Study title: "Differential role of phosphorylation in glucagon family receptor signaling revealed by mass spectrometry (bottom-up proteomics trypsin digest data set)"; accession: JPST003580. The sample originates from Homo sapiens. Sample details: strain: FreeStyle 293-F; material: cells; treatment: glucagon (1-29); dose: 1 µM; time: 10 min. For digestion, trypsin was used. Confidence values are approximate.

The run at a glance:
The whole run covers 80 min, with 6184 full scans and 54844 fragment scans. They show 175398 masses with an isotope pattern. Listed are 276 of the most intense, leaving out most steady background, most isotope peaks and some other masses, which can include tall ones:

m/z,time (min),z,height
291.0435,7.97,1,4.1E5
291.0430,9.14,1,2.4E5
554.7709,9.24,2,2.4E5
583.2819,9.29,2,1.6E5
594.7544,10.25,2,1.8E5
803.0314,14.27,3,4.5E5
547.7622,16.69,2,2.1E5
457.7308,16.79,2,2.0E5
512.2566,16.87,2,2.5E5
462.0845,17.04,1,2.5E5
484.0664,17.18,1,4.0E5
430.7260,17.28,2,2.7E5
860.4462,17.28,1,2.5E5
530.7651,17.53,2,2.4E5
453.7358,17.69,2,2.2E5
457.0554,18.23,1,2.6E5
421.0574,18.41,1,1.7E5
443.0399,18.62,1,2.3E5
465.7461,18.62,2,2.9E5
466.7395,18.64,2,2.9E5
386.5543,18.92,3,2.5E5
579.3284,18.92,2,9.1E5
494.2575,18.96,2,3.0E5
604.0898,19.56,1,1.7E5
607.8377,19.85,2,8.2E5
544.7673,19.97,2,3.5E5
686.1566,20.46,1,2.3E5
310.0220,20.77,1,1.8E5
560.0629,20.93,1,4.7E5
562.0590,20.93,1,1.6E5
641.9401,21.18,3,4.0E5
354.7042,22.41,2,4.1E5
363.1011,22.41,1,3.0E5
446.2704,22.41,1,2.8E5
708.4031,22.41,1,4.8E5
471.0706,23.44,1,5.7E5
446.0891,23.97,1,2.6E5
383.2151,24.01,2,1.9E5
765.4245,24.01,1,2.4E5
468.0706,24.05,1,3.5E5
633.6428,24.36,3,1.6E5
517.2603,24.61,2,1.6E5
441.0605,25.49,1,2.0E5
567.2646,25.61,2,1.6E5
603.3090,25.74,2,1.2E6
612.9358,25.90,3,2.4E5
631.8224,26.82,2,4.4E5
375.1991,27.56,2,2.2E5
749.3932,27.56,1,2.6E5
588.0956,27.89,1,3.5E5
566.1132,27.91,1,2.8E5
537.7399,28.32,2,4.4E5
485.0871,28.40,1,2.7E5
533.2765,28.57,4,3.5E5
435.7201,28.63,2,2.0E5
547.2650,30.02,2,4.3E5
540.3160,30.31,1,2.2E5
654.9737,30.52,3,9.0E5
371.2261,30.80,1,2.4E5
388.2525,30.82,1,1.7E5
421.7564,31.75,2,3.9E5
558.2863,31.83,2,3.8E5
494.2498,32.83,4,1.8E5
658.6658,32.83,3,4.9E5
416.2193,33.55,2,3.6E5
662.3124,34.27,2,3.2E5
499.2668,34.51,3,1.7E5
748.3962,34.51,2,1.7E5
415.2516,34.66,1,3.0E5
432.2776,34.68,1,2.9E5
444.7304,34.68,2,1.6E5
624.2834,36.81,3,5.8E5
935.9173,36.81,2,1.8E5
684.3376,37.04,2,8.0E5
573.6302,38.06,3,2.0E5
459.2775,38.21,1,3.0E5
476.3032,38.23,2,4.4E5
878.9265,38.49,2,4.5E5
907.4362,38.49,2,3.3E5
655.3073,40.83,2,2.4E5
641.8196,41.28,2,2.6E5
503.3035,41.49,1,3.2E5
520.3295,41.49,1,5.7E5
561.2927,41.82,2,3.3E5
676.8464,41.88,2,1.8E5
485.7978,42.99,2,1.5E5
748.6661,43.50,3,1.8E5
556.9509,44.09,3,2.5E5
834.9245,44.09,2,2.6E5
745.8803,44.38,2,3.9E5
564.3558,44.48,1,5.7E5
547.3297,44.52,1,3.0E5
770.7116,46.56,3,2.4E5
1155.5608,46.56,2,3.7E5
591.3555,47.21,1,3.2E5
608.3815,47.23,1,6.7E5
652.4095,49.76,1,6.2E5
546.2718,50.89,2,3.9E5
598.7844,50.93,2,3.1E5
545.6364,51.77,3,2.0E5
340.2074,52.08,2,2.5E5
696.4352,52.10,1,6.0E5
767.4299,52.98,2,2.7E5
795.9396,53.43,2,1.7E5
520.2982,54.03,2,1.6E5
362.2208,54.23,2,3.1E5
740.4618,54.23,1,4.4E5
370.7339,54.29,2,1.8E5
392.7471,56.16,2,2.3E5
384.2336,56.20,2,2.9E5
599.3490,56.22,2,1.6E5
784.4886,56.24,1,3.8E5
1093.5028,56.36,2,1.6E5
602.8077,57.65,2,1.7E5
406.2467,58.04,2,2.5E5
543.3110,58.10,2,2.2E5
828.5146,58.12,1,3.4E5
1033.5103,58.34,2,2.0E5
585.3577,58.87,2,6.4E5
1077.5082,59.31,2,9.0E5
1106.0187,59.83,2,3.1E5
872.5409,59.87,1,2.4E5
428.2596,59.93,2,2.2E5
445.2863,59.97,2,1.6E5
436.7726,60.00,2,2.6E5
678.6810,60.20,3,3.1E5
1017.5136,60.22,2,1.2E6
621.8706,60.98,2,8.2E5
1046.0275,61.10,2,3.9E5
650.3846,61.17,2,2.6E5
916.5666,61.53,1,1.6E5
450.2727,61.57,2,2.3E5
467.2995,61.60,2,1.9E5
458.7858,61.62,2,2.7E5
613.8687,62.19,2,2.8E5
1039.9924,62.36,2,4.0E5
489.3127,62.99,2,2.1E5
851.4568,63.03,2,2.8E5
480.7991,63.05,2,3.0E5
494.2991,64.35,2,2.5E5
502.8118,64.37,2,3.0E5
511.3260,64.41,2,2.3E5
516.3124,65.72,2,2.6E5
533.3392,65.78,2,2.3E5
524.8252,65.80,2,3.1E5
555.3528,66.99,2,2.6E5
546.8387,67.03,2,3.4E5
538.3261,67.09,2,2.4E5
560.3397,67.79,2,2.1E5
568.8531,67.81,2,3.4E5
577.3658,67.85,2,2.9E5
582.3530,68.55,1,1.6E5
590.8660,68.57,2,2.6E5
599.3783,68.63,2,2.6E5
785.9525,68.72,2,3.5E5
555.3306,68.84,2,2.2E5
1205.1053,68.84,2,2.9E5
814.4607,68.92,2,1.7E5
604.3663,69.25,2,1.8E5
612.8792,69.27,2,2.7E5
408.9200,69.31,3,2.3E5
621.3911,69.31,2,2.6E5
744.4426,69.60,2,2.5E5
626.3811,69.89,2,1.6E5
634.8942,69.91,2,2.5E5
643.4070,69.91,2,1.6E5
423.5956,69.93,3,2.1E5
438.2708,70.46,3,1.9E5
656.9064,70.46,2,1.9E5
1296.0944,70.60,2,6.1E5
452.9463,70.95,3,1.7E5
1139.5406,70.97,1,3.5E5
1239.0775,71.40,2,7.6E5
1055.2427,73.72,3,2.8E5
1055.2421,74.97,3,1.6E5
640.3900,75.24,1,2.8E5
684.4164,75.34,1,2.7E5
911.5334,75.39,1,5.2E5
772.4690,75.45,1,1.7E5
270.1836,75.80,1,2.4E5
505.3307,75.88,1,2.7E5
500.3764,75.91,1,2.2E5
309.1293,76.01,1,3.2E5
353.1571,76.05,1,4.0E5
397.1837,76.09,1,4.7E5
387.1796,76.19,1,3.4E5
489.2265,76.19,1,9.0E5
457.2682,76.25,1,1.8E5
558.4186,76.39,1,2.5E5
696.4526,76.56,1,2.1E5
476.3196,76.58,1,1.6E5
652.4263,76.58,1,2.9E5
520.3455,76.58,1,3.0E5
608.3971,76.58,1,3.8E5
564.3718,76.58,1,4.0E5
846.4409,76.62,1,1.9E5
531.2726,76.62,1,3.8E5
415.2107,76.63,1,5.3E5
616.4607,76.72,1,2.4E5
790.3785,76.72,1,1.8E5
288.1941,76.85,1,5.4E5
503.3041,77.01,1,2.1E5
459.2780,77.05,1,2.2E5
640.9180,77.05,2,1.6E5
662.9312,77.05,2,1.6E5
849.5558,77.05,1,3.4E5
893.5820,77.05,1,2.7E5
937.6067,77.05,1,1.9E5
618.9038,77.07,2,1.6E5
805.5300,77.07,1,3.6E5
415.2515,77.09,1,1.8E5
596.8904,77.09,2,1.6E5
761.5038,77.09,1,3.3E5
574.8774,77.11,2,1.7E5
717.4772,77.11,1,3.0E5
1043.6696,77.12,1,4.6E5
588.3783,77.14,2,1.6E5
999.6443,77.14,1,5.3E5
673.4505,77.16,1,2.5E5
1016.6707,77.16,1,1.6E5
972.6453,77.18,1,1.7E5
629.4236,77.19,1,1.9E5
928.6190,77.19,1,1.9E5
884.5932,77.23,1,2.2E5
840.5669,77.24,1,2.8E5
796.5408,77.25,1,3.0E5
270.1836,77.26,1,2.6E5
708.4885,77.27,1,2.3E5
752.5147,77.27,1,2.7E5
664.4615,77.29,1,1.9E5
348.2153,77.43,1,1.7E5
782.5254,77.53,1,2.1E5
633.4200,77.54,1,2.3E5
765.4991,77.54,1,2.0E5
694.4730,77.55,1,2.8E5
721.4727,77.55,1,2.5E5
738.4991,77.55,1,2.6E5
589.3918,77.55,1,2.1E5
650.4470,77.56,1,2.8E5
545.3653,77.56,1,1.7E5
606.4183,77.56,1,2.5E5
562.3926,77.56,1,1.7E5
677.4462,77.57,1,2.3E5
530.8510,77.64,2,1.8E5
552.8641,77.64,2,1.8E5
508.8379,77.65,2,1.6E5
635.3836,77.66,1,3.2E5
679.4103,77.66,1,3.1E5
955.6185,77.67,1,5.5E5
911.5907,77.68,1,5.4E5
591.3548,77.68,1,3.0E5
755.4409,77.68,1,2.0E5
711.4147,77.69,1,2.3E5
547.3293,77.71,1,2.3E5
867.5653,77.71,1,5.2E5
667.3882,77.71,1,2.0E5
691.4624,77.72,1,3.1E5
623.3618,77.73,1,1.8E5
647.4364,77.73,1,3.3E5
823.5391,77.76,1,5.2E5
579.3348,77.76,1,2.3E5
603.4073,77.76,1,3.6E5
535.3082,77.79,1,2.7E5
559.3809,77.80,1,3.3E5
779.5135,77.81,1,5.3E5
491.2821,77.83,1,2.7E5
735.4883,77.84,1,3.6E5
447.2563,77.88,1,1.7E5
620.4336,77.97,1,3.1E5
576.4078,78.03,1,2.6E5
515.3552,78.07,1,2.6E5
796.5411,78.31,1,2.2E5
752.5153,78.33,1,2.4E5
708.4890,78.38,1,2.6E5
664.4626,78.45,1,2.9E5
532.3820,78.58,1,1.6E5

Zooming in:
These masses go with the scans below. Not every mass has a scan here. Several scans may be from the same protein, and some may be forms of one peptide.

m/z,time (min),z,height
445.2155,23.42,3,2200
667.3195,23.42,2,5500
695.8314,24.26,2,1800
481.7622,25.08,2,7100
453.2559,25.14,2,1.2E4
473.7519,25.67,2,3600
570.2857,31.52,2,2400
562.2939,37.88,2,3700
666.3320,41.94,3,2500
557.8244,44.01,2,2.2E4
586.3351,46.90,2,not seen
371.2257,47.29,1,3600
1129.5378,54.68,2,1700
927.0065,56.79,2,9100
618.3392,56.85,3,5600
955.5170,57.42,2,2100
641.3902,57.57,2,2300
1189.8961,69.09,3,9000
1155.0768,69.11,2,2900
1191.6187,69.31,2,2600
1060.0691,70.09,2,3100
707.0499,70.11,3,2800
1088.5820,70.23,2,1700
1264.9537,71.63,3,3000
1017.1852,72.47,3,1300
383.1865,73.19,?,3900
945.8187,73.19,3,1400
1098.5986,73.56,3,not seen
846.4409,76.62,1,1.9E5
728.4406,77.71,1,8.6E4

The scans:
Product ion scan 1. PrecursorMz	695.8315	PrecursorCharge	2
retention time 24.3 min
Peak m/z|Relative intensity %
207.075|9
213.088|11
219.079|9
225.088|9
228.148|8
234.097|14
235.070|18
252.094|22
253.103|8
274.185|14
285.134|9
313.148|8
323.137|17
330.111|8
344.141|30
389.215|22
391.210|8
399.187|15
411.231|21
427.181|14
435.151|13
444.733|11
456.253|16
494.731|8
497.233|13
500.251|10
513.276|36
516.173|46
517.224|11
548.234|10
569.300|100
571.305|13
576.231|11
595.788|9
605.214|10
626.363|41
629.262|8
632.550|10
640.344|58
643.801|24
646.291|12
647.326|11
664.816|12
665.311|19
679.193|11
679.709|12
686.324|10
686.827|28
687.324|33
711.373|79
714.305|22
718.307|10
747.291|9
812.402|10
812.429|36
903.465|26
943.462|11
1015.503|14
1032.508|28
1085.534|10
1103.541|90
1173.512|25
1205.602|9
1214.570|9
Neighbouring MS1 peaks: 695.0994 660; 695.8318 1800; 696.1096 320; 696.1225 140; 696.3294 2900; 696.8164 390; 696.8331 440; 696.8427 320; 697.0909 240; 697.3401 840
Best hit: [Carbamidomethyl]-ETAENYLGHTAK
Reliability: 60%
Not ruled out: E[Carbamidomethyl]TAENYLGHTAK (prob. 5%); other (prob. 35%)
Same sequence; the site is what is uncertain.
Fragment ions under the best match: 456.253 (y4), 513.276 (y5), 626.363 (y6), 903.465 (y8), 1032.508 (y9), 1103.541 (y10), 1173.512 (b10), 1085.534 (y10-H2O), 747.291 (b6-H2O), 686.827 (p-H2O²⁺), 687.324 (p-NH3²⁺)

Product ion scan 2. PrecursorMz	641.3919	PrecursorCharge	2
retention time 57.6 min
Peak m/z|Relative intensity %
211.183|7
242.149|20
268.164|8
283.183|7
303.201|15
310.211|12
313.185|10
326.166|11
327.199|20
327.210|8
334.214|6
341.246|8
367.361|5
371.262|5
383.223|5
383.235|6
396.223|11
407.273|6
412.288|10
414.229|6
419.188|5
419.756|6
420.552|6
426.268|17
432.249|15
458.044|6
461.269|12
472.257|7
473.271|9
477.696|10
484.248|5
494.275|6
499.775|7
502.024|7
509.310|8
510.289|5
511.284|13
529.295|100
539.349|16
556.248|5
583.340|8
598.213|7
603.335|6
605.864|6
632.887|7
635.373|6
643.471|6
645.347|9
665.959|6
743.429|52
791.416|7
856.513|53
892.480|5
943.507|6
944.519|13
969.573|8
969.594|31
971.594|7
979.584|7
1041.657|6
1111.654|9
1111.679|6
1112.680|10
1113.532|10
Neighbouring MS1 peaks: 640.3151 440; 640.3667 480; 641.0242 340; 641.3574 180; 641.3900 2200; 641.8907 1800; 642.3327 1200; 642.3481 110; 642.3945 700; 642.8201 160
Best hit: AVAALLTIPEVGK
Reliability: 99%
Fragment ions: 303.201 (y3), 432.249 (y4), 529.295 (y5), 743.429 (y7), 856.513 (y8), 969.594 (y9), 1111.679 (y11), 605.864 (y12²⁺), 242.149 (b3), 313.185 (b4), 426.268 (b5), 539.349 (b6), 979.584 (b10), 414.229 (y4-H2O), 511.284 (y5-H2O), 419.756 (y8-H2O²⁺), 632.887 (p-NH3²⁺)

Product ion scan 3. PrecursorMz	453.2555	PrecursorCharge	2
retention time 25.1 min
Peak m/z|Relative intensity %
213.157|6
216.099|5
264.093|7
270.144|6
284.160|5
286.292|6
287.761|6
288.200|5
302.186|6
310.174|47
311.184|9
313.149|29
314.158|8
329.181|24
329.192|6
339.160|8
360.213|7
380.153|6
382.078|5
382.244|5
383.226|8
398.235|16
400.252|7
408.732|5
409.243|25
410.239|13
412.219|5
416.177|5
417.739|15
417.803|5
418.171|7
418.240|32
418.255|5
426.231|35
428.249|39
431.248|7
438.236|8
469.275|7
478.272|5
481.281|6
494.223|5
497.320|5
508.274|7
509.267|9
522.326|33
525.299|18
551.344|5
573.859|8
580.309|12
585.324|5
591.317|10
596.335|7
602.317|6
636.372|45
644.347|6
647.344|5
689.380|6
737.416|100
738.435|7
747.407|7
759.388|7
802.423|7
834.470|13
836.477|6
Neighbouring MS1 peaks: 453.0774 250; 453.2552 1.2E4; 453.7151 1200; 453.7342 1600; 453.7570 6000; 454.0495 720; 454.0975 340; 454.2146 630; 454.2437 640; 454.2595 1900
Best hit: APTNIVYK
Reliability: 99%
Fragment ions: 310.174 (y2), 409.243 (y3), 522.326 (y4), 636.372 (y5), 737.416 (y6), 834.470 (y7), 417.739 (y7²⁺), 270.144 (b3), 596.335 (b6), 408.732 (y7-H2O²⁺), 313.149 (internal PTN), 329.181 (internal TNI), 426.231 (internal PTNI), 428.249 (internal TNIV), 525.299 (internal PTNIV)

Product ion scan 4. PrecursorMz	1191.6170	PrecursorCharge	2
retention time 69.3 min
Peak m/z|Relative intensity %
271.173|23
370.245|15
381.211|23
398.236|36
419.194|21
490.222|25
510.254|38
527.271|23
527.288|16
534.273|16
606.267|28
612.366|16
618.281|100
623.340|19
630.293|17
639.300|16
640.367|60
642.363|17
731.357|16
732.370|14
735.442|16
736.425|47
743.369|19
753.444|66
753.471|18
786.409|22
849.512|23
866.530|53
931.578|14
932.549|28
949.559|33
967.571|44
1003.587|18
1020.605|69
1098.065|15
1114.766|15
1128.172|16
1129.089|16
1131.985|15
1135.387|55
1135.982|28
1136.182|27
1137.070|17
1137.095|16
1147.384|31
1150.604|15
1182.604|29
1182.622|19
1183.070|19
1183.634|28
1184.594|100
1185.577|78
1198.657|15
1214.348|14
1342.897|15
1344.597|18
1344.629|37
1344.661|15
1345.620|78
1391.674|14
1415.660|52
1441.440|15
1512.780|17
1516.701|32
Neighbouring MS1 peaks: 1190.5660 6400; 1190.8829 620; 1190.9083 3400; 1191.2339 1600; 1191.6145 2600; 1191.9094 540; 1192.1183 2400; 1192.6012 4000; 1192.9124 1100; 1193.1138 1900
Best hit: [Carbamidomethyl]-QLVEIILTAC[Carbamidomethyl]PQDLIQAEDR
Reliability: 65%
Not ruled out: other (prob. 35%)
Fragment ions: 419.194 (y3), 490.222 (y4), 618.281 (y5), 731.357 (y6), 1184.594 (y10), 1344.629 (y11), 1415.660 (y12), 1516.701 (y13), 398.236 (b3), 527.288 (b4), 640.367 (b5), 753.444 (b6), 866.530 (b7), 967.571 (b8), 1198.657 (b10), 381.211 (b3-NH3), 510.254 (b4-NH3), 623.340 (b5-NH3), 735.442 (b6-H2O), 736.425 (b6-NH3), 849.512 (b7-NH3), 949.559 (b8-H2O), 1020.605 (b9-H2O), 271.173 (a2), 370.245 (a3), 612.366 (a5), 1182.622 (p-H2O²⁺)

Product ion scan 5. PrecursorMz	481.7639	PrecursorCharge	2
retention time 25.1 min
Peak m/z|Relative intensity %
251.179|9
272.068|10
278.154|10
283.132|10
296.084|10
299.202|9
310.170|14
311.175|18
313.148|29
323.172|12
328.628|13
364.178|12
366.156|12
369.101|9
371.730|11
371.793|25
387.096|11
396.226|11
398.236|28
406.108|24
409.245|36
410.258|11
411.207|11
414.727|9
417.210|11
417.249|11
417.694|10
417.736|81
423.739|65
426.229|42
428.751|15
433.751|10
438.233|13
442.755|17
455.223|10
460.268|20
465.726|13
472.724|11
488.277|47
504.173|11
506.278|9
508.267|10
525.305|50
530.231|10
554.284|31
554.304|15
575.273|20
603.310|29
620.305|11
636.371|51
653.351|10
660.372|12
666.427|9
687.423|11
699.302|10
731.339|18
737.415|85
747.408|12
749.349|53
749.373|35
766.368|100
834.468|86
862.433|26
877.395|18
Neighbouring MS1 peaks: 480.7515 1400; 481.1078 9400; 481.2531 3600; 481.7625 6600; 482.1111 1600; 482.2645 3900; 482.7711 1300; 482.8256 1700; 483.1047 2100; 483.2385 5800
Against scan 3, this peptide measures about 57.02 Da heavier. Recurring here: that scan's y2, y3, y5, y6, y7 and y7²⁺. Moved by the same mass: scan 3's b6 to 653.351.
Best hit: [Carbamidomethyl]-APTNIVYK
Reliability: 85%
Not ruled out: other (prob. 15%)
Fragment ions: 310.170 (y2), 409.245 (y3), 636.371 (y5), 737.415 (y6), 834.468 (y7), 417.736 (y7²⁺), 554.284 (b5), 653.351 (b6), 313.148 (internal PTN), 426.229 (internal PTNI)

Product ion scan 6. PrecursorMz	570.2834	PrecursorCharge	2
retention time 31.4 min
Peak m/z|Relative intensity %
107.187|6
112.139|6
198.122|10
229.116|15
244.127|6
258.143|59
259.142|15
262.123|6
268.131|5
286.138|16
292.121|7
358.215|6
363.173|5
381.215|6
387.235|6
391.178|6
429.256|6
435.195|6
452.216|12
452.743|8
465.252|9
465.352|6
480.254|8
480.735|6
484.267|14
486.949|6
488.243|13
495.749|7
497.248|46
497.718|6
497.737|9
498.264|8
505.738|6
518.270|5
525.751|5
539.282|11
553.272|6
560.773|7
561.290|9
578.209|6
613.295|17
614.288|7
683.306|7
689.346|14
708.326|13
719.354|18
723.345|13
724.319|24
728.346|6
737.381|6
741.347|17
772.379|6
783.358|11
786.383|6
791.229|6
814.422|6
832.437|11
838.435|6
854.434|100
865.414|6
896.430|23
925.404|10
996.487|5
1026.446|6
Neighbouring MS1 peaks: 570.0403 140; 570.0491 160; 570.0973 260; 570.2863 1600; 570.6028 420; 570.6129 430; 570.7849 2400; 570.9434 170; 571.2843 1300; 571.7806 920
Best hit: [Carbamidomethyl]-DILQDVHDK
Reliability: 80%
Not ruled out: D[Carbamidomethyl]ILQDVHDK (prob. 5%)
Same sequence; the site is what is uncertain.
Fragment ions under the best match: 498.264 (y4), 613.295 (y5), 741.347 (y6), 854.434 (y7), 484.267 (y8²⁺), 286.138 (b2), 244.127 (y2-H2O), 480.254 (y4-H2O), 723.345 (y6-H2O), 724.319 (y6-NH3), 268.131 (b2-H2O), 381.215 (b3-H2O), 258.143 (a2)

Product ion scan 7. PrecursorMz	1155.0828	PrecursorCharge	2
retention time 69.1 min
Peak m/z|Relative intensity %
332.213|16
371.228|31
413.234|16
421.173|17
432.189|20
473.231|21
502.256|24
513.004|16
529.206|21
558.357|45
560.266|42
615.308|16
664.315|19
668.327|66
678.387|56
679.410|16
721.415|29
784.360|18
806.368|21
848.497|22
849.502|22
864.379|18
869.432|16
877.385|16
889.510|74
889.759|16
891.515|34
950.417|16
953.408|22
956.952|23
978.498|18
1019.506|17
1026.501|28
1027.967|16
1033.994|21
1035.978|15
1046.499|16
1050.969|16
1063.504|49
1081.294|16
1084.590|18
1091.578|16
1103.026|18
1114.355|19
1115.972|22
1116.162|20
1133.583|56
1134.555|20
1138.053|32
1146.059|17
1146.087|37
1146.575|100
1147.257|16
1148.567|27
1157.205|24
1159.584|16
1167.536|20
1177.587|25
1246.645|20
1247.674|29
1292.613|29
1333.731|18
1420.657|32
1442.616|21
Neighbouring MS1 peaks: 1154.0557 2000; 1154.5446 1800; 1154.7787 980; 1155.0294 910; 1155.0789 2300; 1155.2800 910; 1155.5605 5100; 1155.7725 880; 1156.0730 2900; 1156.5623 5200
Best hit: [Carbamidomethyl]-SLSQSFENLLDEPAYGLIQK
Reliability: 40%
Not ruled out: other (prob. 60%)
Fragment ions: 558.357 (y5), 721.415 (y6), 889.510 (y8), 1133.583 (y10), 1246.645 (y11), 1026.501 (y18²⁺), 473.231 (b4), 560.266 (b5), 950.417 (b8), 1063.504 (b9), 1420.657 (b12), 371.228 (y3-NH3), 1146.087 (p-H2O²⁺), 1146.575 (p-NH3²⁺)

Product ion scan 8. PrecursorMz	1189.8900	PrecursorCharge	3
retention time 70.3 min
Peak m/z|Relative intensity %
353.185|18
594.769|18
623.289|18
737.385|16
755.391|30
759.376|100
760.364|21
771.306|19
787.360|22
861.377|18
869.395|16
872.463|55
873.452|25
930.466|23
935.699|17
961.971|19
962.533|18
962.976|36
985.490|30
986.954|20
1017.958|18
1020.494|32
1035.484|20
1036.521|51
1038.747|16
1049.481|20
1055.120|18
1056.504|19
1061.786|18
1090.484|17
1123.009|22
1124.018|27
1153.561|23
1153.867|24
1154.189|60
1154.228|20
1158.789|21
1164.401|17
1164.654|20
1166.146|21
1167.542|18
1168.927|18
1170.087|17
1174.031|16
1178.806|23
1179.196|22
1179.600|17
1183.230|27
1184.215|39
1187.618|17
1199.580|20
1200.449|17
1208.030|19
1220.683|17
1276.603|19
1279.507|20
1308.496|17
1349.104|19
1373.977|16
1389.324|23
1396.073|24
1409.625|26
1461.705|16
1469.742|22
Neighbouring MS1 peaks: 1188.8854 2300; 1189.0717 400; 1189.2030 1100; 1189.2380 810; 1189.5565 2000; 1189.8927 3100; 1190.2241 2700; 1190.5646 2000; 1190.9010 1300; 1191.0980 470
Best hit: TPEVTC[Carbamidomethyl]VVVDVSQDDPEVQFTWYINNEQVR selected as M+1
Reliability: 45%
Not ruled out: TPEVTC[Carbamidomethyl]VVVDVSQDDPEVQFTWYINNEQVR[Deamidated] (prob. 5%); other (prob. 50%)
Fragment ions under the best match: 759.376 (y6), 872.463 (y7), 1469.742 (y11), 961.971 (y15²⁺), 787.360 (b7), 985.490 (b9), 1199.580 (b11)

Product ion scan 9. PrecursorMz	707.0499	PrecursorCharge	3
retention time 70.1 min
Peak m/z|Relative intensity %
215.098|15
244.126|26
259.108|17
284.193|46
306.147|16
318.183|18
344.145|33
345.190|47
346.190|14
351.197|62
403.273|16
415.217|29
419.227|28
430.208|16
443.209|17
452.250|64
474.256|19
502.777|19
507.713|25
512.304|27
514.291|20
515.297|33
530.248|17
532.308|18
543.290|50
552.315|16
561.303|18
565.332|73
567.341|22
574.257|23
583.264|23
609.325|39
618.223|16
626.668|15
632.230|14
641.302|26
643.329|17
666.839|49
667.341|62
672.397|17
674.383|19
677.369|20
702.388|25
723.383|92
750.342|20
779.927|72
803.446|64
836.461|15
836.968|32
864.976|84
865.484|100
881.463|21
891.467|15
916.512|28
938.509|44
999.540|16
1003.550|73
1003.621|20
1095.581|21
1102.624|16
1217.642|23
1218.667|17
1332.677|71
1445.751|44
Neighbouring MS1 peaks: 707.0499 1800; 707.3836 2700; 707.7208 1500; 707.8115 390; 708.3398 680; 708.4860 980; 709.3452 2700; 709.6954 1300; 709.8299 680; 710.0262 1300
Best hit: AATFGLILDDVSLTHLTFGK
Reliability: 99%
Fragment ions: 351.197 (y3), 452.250 (y4), 565.332 (y5), 702.388 (y6), 803.446 (y7), 916.512 (y8), 1003.550 (y9), 1102.624 (y10), 1217.642 (y11), 609.325 (y11²⁺), 1332.677 (y12), 666.839 (y12²⁺), 1445.751 (y13), 723.383 (y13²⁺), 779.927 (y14²⁺), 836.461 (y15²⁺), 864.976 (y16²⁺), 938.509 (y17²⁺), 244.126 (b3), 561.303 (b6), 674.383 (b7), 430.208 (b5-H2O), 543.290 (b6-H2O), 284.193 (internal GLI), 344.145 (internal LDD), 415.217 (internal DVSL), 419.227 (internal TFGL), 443.209 (internal LDDV), 667.341 (y12²⁺+i), 865.484 (y16²⁺+i)

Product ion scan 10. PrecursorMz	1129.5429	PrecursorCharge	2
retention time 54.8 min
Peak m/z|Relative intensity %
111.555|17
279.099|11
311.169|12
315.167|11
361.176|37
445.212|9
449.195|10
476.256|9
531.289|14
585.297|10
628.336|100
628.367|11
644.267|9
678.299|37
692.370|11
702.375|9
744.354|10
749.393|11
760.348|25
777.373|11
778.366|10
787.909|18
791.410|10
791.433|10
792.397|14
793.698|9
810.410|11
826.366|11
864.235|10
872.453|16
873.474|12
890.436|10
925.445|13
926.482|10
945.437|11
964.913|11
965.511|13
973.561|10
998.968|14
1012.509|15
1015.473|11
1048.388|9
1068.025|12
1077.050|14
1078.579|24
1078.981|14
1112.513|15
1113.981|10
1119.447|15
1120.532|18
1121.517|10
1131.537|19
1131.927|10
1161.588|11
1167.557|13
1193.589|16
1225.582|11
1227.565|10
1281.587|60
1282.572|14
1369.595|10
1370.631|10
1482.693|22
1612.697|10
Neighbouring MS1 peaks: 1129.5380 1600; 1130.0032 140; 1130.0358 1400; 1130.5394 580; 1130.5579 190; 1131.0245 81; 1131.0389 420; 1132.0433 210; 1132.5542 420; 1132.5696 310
Best hit: DLYANTVLSGGSTM[Carbamidomethyl]YPGIADR
Reliability: 40%
Not ruled out: other (prob. 60%)
Fragment ions: 531.289 (y5), 628.336 (y6), 791.410 (y7), 1167.557 (y10), 1281.587 (y12), 1015.473 (y19²⁺), 678.299 (b6), 777.373 (b7), 925.445 (y18-NH3²⁺), 445.212 (b4-H2O), 760.348 (b7-NH3), 872.453 (b8-H2O), 1120.532 (p-H2O²⁺), 315.167 (internal NTV)

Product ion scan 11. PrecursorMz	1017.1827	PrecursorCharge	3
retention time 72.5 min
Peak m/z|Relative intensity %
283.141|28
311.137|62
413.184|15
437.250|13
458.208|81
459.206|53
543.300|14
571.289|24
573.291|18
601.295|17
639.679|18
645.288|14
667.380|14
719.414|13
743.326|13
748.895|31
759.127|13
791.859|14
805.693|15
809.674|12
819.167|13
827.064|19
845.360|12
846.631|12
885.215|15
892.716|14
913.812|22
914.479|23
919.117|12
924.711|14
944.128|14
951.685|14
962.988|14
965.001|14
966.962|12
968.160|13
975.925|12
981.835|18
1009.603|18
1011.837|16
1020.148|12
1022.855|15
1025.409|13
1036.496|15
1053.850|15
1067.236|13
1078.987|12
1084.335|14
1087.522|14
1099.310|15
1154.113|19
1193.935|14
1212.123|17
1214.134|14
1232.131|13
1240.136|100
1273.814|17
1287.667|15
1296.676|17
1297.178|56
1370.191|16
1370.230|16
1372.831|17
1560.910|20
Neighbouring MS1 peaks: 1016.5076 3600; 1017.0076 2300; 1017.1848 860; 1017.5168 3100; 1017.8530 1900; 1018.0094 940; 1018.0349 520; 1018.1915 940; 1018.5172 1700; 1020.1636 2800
Best hit: FYFIGDDDLLEILGQSTNPSVIQSHLK
Reliability: 60%
Not ruled out: other (prob. 40%)
Fragment ions: 1154.113 (y21²⁺), 1240.136 (y23²⁺), 1296.676 (y24²⁺), 1370.230 (y25²⁺), 913.812 (y25³⁺), 968.160 (y26³⁺), 311.137 (b2), 458.208 (b3), 571.289 (b4), 1287.667 (y24-H2O²⁺), 283.141 (a2), 543.300 (a4)

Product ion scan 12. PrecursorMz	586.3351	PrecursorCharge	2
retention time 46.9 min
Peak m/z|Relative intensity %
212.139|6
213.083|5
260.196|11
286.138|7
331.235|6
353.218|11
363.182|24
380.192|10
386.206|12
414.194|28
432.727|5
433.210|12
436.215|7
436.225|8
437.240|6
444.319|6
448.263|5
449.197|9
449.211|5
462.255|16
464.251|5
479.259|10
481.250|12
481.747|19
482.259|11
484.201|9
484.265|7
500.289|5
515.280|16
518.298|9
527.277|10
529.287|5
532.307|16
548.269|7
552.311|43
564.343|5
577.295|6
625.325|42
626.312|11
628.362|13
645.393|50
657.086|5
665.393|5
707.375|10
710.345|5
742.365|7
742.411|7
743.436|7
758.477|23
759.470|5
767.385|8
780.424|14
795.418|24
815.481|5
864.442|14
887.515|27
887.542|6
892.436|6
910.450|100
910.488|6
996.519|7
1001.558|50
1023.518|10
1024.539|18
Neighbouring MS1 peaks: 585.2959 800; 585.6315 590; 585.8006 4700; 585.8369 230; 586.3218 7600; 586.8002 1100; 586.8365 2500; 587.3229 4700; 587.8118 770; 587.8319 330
Best hit: no peptide assigned

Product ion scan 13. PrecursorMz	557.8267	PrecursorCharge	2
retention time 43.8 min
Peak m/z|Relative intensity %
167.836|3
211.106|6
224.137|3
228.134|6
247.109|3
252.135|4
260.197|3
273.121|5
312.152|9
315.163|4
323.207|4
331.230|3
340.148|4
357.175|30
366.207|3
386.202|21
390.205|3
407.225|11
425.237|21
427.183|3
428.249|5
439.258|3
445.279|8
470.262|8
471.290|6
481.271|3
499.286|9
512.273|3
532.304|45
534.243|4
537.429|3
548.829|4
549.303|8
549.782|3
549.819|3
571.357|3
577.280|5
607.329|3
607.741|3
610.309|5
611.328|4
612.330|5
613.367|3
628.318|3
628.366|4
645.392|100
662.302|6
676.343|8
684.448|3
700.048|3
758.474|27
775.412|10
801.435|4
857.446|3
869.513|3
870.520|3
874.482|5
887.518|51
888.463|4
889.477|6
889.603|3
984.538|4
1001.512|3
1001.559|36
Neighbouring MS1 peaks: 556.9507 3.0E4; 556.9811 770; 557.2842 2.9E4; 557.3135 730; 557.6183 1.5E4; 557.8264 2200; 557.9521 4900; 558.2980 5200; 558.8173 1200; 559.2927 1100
Best hit: INEILSNALK
Reliability: 99%
Fragment ions: 260.197 (y2), 331.230 (y3), 445.279 (y4), 532.304 (y5), 645.392 (y6), 323.207 (y6²⁺), 758.474 (y7), 887.518 (y8), 1001.559 (y9), 228.134 (b2), 357.175 (b3), 470.262 (b4), 428.249 (y4-NH3), 628.366 (y6-NH3), 869.513 (y8-H2O), 984.538 (y9-NH3), 211.106 (b2-NH3), 340.148 (b3-NH3), 548.829 (p-H2O²⁺), 549.303 (p-NH3²⁺), 273.121 (internal SNA), 386.202 (internal LSNA), 870.520 (y8-H2O+i)

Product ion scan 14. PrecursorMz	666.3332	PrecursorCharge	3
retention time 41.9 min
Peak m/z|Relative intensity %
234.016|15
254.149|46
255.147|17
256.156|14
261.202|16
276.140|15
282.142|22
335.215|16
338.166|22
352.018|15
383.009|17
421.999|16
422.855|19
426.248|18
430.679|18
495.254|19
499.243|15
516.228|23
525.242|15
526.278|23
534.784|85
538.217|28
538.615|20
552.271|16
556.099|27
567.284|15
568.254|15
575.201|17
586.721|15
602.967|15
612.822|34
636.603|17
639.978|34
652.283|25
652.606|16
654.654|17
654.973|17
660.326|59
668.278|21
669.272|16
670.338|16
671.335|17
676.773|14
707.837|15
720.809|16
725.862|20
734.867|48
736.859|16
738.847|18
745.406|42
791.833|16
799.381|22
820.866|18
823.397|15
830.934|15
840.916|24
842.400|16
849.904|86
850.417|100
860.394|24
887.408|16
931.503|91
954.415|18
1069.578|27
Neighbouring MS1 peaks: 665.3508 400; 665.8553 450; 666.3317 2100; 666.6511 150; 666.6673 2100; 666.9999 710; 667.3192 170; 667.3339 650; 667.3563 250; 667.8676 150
Best hit: [Carbamidomethyl]-QLTEEDGVHSVIEENIK
Reliability: 65%
Not ruled out: other (prob. 35%)
Fragment ions: 745.406 (y6), 931.503 (y8), 534.784 (y9²⁺), 612.822 (y11²⁺), 670.338 (y12²⁺), 734.867 (y13²⁺), 799.381 (y14²⁺), 849.904 (y15²⁺), 526.278 (y9-NH3²⁺), 725.862 (y13-H2O²⁺), 840.916 (y15-H2O²⁺), 282.142 (b2-NH3), 568.254 (b10-H2O²⁺), 738.847 (b13-H2O²⁺), 860.394 (b15-H2O²⁺), 660.326 (p-H2O³⁺)

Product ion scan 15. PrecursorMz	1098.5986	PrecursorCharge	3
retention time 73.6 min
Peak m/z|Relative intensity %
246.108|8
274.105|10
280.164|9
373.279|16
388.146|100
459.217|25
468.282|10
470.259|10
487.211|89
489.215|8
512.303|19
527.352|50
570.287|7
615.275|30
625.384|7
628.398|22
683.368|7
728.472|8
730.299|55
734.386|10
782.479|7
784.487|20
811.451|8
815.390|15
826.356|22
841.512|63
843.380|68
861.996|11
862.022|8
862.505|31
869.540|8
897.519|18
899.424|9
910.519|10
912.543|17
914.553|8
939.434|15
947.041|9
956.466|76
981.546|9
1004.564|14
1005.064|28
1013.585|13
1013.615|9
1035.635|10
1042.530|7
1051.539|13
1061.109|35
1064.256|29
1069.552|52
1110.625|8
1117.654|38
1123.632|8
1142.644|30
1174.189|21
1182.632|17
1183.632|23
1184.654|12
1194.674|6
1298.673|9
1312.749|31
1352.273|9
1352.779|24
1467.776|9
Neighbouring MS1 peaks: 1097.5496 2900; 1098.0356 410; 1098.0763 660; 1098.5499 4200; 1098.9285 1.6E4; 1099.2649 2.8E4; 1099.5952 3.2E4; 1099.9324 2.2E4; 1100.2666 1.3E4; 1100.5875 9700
Best hit: [Carbamidomethyl]-SENVQDLLLLDVTPLSLGIETAGGVMTPLIK
Reliability: 40%
Not ruled out: other (prob. 60%)
Fragment ions: 373.279 (y3), 274.105 (b2), 388.146 (b3), 487.211 (b4), 615.275 (b5), 730.299 (b6), 843.380 (b7), 956.466 (b8), 1069.552 (b9), 1182.632 (b10), 897.519 (y9-H2O), 826.356 (b7-NH3), 939.434 (b8-NH3), 1051.539 (b9-H2O), 246.108 (a2), 459.217 (a4), 815.390 (a7), 468.282 (internal PLSLG), 470.259 (internal QDLL), 1183.632 (b10+i)

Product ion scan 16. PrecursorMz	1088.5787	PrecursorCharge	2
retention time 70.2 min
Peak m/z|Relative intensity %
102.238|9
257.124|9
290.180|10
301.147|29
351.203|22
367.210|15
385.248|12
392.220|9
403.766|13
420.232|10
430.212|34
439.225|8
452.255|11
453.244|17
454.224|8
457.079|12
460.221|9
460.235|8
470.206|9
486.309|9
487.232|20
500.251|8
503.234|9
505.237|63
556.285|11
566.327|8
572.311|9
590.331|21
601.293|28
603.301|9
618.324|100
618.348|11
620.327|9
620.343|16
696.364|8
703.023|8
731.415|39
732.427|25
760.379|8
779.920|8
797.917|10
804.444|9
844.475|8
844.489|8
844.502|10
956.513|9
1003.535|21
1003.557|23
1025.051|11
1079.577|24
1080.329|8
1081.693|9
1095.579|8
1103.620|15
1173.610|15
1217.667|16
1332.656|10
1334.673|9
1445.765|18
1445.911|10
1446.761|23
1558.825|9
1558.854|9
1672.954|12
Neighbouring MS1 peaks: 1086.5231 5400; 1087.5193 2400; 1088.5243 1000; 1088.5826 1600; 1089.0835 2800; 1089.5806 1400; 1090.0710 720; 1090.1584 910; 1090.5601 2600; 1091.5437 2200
Best hit: [Carbamidomethyl]-AATFGLILDDVSLTHLTFGK
Reliability: 40%
Not ruled out: other (prob. 60%)
Fragment ions: 351.203 (y3), 452.255 (y4), 1003.557 (y9), 1217.667 (y11), 1332.656 (y12), 1445.765 (y13), 1558.854 (y14), 779.920 (y14²⁺), 301.147 (b3), 505.237 (b5), 618.324 (b6), 731.415 (b7), 844.489 (b8), 1173.610 (b11), 430.212 (b4-H2O), 487.232 (b5-H2O), 590.331 (a6), 1079.577 (p-H2O²⁺), 453.244 (internal THLT), 1446.761 (y13+i)

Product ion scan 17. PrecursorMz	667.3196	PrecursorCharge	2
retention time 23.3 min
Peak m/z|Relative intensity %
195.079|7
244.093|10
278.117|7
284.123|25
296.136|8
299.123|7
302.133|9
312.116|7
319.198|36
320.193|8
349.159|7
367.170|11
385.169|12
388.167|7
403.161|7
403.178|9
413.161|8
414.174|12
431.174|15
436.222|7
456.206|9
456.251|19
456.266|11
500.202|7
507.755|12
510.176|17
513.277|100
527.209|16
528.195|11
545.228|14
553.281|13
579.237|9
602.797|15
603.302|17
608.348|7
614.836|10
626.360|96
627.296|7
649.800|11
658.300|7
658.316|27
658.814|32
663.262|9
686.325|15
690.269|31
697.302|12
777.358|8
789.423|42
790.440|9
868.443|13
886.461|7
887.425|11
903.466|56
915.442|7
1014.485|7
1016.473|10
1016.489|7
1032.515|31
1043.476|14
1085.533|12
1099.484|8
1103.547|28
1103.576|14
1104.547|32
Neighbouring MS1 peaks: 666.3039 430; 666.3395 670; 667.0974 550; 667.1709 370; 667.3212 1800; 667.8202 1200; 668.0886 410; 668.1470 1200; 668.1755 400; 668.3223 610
Best hit: ETAENYLGHTAK
Reliability: 99%
Fragment ions: 319.198 (y3), 456.251 (y4), 513.277 (y5), 626.360 (y6), 789.423 (y7), 903.466 (y8), 1032.515 (y9), 1103.547 (y10), 602.797 (y11²⁺), 302.133 (b3), 431.174 (b4), 545.228 (b5), 608.348 (y6-H2O), 1014.485 (y9-H2O), 507.755 (y9-H2O²⁺), 1085.533 (y10-H2O), 284.123 (b3-H2O), 413.161 (b4-H2O), 527.209 (b5-H2O), 528.195 (b5-NH3), 690.269 (b6-H2O), 1099.484 (b10-NH3), 403.178 (a4), 658.316 (p-H2O²⁺), 658.814 (p-NH3²⁺), 244.093 (internal EN), 296.136 (internal GHT), 367.170 (internal GHTA), 603.302 (y11²⁺+i), 1104.547 (y10+i)

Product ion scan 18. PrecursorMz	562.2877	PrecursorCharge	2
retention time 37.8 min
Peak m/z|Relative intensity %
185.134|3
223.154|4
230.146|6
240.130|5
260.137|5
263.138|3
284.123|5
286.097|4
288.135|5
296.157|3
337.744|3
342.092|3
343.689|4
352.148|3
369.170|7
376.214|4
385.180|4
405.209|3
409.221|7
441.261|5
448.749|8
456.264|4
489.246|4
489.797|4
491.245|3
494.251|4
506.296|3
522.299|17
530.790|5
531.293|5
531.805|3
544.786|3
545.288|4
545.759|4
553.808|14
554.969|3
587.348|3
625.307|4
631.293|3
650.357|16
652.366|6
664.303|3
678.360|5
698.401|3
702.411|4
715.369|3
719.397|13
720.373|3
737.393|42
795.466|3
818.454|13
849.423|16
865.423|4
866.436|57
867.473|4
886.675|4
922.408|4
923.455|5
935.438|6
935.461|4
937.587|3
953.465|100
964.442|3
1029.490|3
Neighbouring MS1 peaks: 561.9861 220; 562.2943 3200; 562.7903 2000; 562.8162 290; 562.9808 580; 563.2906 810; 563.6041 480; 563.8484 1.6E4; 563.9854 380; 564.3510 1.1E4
Best hit: [Carbamidomethyl]-LSESQLSFR
Reliability: 75%
Not ruled out: other (prob. 25%)
Fragment ions: 409.221 (y3), 522.299 (y4), 650.357 (y5), 737.393 (y6), 866.436 (y7), 953.465 (y8), 715.369 (b6), 719.397 (y6-H2O), 720.373 (y6-NH3), 849.423 (y7-NH3), 935.461 (y8-H2O), 240.130 (b2-H2O), 369.170 (b3-H2O), 230.146 (a2)

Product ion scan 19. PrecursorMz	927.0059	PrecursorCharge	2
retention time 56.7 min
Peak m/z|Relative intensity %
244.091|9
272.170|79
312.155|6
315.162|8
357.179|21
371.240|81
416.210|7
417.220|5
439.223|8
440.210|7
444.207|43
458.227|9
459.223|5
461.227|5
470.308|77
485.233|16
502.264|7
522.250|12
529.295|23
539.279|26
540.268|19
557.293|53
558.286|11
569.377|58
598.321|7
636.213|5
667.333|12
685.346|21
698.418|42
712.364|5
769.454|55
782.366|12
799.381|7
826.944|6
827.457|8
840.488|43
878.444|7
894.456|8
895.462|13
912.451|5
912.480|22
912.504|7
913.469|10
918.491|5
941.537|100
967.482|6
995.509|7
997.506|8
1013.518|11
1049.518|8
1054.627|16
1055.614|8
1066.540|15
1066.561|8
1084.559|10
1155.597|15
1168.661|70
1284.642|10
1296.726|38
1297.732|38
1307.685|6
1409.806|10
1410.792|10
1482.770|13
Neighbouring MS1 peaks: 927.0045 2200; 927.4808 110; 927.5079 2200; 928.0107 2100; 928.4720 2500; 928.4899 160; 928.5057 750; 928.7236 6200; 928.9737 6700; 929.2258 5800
Best hit: TVNELQNLTAAEVVVPR
Reliability: 99%
Fragment ions: 272.170 (y2), 371.240 (y3), 470.308 (y4), 569.377 (y5), 698.418 (y6), 769.454 (y7), 840.488 (y8), 941.537 (y9), 1054.627 (y10), 1168.661 (y11), 1296.726 (y12), 1409.806 (y13), 826.944 (y15²⁺), 315.162 (b3), 444.207 (b4), 557.293 (b5), 685.346 (b6), 799.381 (b7), 912.480 (b8), 1013.518 (b9), 1084.559 (b10), 1155.597 (b11), 1284.642 (b12), 1482.770 (b14), 539.279 (b5-H2O), 540.268 (b5-NH3), 667.333 (b6-H2O), 782.366 (b7-NH3), 894.456 (b8-H2O), 895.462 (b8-NH3), 995.509 (b9-H2O), 1066.561 (b10-H2O), 416.210 (a4), 529.295 (a5), 918.491 (p-NH3²⁺), 244.091 (internal NE), 485.233 (internal NELQ), 1297.732 (y12+i)

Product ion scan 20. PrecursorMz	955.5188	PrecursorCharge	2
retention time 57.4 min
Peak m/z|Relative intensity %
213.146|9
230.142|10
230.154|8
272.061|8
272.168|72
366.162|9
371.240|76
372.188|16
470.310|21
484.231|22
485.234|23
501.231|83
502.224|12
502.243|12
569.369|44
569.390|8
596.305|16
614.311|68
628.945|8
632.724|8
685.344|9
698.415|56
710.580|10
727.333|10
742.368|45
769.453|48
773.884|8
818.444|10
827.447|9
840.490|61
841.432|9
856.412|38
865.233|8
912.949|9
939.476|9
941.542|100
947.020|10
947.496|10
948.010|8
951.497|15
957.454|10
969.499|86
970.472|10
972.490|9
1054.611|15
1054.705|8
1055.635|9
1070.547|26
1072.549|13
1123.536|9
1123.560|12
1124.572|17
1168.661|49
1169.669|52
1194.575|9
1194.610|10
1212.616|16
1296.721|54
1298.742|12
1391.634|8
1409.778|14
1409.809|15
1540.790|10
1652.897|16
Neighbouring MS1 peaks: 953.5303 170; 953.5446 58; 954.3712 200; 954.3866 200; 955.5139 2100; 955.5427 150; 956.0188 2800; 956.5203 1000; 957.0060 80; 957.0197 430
Against scan 19, the neutral mass is about 57.03 Da heavier. Shared peaks include that scan's y6, y7, y8, y9, y10, y11, y12 and y13. Shifted by that mass: scan 19's b3 to 372.188, b4 to 501.231, b5 to 614.311, b6 to 742.368, b7 to 856.412.
Best hit: [Carbamidomethyl]-TVNELQNLTAAEVVVPR
Reliability: 70%
Not ruled out: other (prob. 30%)
Fragment ions: 272.168 (y2), 371.240 (y3), 470.310 (y4), 569.369 (y5), 698.415 (y6), 769.453 (y7), 840.490 (y8), 941.542 (y9), 1054.611 (y10), 1168.661 (y11), 1296.721 (y12), 1409.809 (y13), 1652.897 (y15), 372.188 (b3), 501.231 (b4), 614.311 (b5), 742.368 (b6), 856.412 (b7), 969.499 (b8), 1070.547 (b9), 1212.616 (b11), 818.444 (y15-NH3²⁺), 596.305 (b5-H2O), 951.497 (b8-H2O), 1123.560 (b10-H2O), 1124.572 (b10-NH3), 1194.610 (b11-H2O), 230.154 (a2), 947.020 (p-NH3²⁺), 485.234 (internal NELQ), 1169.669 (y11+i)

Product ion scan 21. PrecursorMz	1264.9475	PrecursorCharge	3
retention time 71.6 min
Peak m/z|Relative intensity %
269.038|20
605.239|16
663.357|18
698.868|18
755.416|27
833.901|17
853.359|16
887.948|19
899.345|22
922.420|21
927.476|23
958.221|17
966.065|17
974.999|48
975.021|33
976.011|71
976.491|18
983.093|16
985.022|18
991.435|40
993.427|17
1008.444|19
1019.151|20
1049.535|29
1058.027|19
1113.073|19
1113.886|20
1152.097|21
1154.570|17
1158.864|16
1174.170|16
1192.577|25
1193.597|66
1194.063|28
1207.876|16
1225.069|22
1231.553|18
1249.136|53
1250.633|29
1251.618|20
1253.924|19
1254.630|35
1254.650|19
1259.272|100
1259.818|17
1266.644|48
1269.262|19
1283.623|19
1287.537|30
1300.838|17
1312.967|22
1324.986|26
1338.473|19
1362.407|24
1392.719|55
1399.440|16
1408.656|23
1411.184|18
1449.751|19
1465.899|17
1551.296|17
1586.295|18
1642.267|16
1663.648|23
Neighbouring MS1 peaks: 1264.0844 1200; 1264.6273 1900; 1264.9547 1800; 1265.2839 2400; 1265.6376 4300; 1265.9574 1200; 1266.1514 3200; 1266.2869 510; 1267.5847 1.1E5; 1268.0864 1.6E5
Best hit: EMAQYASNITSVLC[Carbamidomethyl]QFPSQQIANILDSHAATLNR selected as M+1
Reliability: 35%
Not ruled out: other (prob. 65%)
Fragment ions: 975.021 (y18²⁺), 1192.577 (y21²⁺), 1249.136 (y22²⁺), 1392.719 (y25²⁺), 1008.444 (b9), 1408.656 (b13), 605.239 (b5-H2O), 991.435 (b9-NH3)

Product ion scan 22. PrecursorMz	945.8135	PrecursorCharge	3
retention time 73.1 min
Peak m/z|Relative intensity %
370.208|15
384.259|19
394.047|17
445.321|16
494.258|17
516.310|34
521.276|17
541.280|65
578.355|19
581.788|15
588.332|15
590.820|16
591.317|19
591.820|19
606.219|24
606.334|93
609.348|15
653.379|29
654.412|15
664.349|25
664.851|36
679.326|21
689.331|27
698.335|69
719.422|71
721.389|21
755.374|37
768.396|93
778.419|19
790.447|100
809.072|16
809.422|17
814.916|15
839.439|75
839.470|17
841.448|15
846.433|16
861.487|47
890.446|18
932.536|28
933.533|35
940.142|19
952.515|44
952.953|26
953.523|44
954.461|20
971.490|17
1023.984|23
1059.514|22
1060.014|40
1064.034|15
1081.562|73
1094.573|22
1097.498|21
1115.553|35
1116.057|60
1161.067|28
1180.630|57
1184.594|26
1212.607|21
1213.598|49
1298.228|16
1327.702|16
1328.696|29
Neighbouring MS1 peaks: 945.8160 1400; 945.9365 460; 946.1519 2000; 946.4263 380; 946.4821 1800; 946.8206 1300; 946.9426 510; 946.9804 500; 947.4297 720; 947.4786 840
Best hit: AVGALGHLAAAC[Carbamidomethyl]STDLFVELADHLLDR
Reliability: 99%
Fragment ions: 516.310 (y4), 653.379 (y5), 768.396 (y6), 839.439 (y7), 952.515 (y8), 1081.562 (y9), 541.280 (y9²⁺), 1180.630 (y10), 590.820 (y10²⁺), 1327.702 (y11), 664.349 (y11²⁺), 778.419 (y13²⁺), 1115.553 (y20²⁺), 1212.607 (y22²⁺), 606.334 (b7), 719.422 (b8), 790.447 (b9), 861.487 (b10), 932.536 (b11), 698.335 (b15²⁺), 588.332 (b7-H2O), 689.331 (b15-H2O²⁺), 940.142 (p-NH3³⁺), 591.317 (y10²⁺+i), 591.820 (y10²⁺+2i), 664.851 (y11²⁺+i), 953.523 (y8+i), 1116.057 (y20²⁺+i)

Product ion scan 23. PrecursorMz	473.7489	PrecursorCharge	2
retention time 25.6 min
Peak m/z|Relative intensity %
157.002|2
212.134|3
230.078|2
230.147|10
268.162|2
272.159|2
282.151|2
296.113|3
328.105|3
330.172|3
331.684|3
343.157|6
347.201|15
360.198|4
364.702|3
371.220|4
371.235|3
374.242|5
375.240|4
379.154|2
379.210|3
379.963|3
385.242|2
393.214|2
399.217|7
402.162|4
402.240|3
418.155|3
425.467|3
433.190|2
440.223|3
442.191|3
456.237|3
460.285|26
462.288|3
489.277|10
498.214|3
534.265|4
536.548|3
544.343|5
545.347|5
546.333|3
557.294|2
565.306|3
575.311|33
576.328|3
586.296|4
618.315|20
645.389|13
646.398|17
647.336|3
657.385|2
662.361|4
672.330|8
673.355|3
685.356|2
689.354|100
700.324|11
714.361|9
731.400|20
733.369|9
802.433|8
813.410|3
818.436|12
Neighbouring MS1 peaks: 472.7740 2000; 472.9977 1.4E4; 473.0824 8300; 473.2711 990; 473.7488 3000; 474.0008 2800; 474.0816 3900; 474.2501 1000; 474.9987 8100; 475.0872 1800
Best hit: no reliable match

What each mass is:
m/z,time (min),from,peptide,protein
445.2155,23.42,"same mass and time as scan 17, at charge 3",ETAENYLGHTAK,HSPA9
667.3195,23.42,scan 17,ETAENYLGHTAK,HSPA9
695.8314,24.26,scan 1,[Carbamidomethyl]-ETAENYLGHTAK (uncertain),"HSPA9, if the peptide is right"
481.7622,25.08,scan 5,[Carbamidomethyl]-APTNIVYK,RPA2
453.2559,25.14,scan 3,APTNIVYK,RPA2
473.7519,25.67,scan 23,no label,-
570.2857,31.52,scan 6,[Carbamidomethyl]-DILQDVHDK (site uncertain),NUP205
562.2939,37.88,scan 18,[Carbamidomethyl]-LSESQLSFR (uncertain),"RBM14, if the peptide is right"
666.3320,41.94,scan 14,[Carbamidomethyl]-QLTEEDGVHSVIEENIK (uncertain),"ACACA, if the peptide is right"
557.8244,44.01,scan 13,INEILSNALK,HNRNPM
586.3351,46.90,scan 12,no label,-
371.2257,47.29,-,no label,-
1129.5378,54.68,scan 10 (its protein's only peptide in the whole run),DLYANTVLSGGSTM[Carbamidomethyl]YPGIADR (only a guess),"ACTBL2, if the peptide is right (rests on one peptide)"
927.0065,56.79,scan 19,TVNELQNLTAAEVVVPR,IGF2BP1
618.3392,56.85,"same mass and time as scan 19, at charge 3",TVNELQNLTAAEVVVPR,IGF2BP1
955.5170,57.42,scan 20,[Carbamidomethyl]-TVNELQNLTAAEVVVPR (uncertain),"IGF2BP1, if the peptide is right"
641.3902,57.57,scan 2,AVAALLTIPEVGK,CAND2
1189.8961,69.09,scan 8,TPEVTC[Carbamidomethyl]VVVDVSQDDPEVQFTWYINNEQVR selected as M+1 (only a guess),-
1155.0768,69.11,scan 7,[Carbamidomethyl]-SLSQSFENLLDEPAYGLIQK (only a guess),"a variant or close relative of TBC1D15, if the peptide is right"
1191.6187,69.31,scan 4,[Carbamidomethyl]-QLVEIILTAC[Carbamidomethyl]PQDLIQAEDR (uncertain),"NUP205, if the peptide is right"
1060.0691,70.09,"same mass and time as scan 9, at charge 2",AATFGLILDDVSLTHLTFGK,PHB1
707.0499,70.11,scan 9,AATFGLILDDVSLTHLTFGK,PHB1
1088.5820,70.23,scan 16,[Carbamidomethyl]-AATFGLILDDVSLTHLTFGK (only a guess),"PHB1, if the peptide is right"
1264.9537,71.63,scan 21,EMAQYASNITSVLC[Carbamidomethyl]QFPSQQIANILDSHAATLNR selected as M+1 (only a guess),"ACACA, if the peptide is right"
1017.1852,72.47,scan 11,FYFIGDDDLLEILGQSTNPSVIQSHLK (uncertain),"DYNC2H1, if the peptide is right"
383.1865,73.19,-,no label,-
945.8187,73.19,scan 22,AVGALGHLAAAC[Carbamidomethyl]STDLFVELADHLLDR,CAND2
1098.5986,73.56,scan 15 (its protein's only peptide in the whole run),[Carbamidomethyl]-SENVQDLLLLDVTPLSLGIETAGGVMTPLIK (only a guess),"HSPA2, if the peptide is right (rests on one peptide)"
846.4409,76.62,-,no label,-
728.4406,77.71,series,"probably an ethoxylated polymer, in a series 44.026 Da apart in neutral mass",-

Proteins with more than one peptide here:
- Scans 2 and 22: 2 peptides of Cullin-associated NEDD8-dissociated protein 2 (CAND2, O75155). These scans cover residues 195-221 and 1184-1196 of its 1236 residues.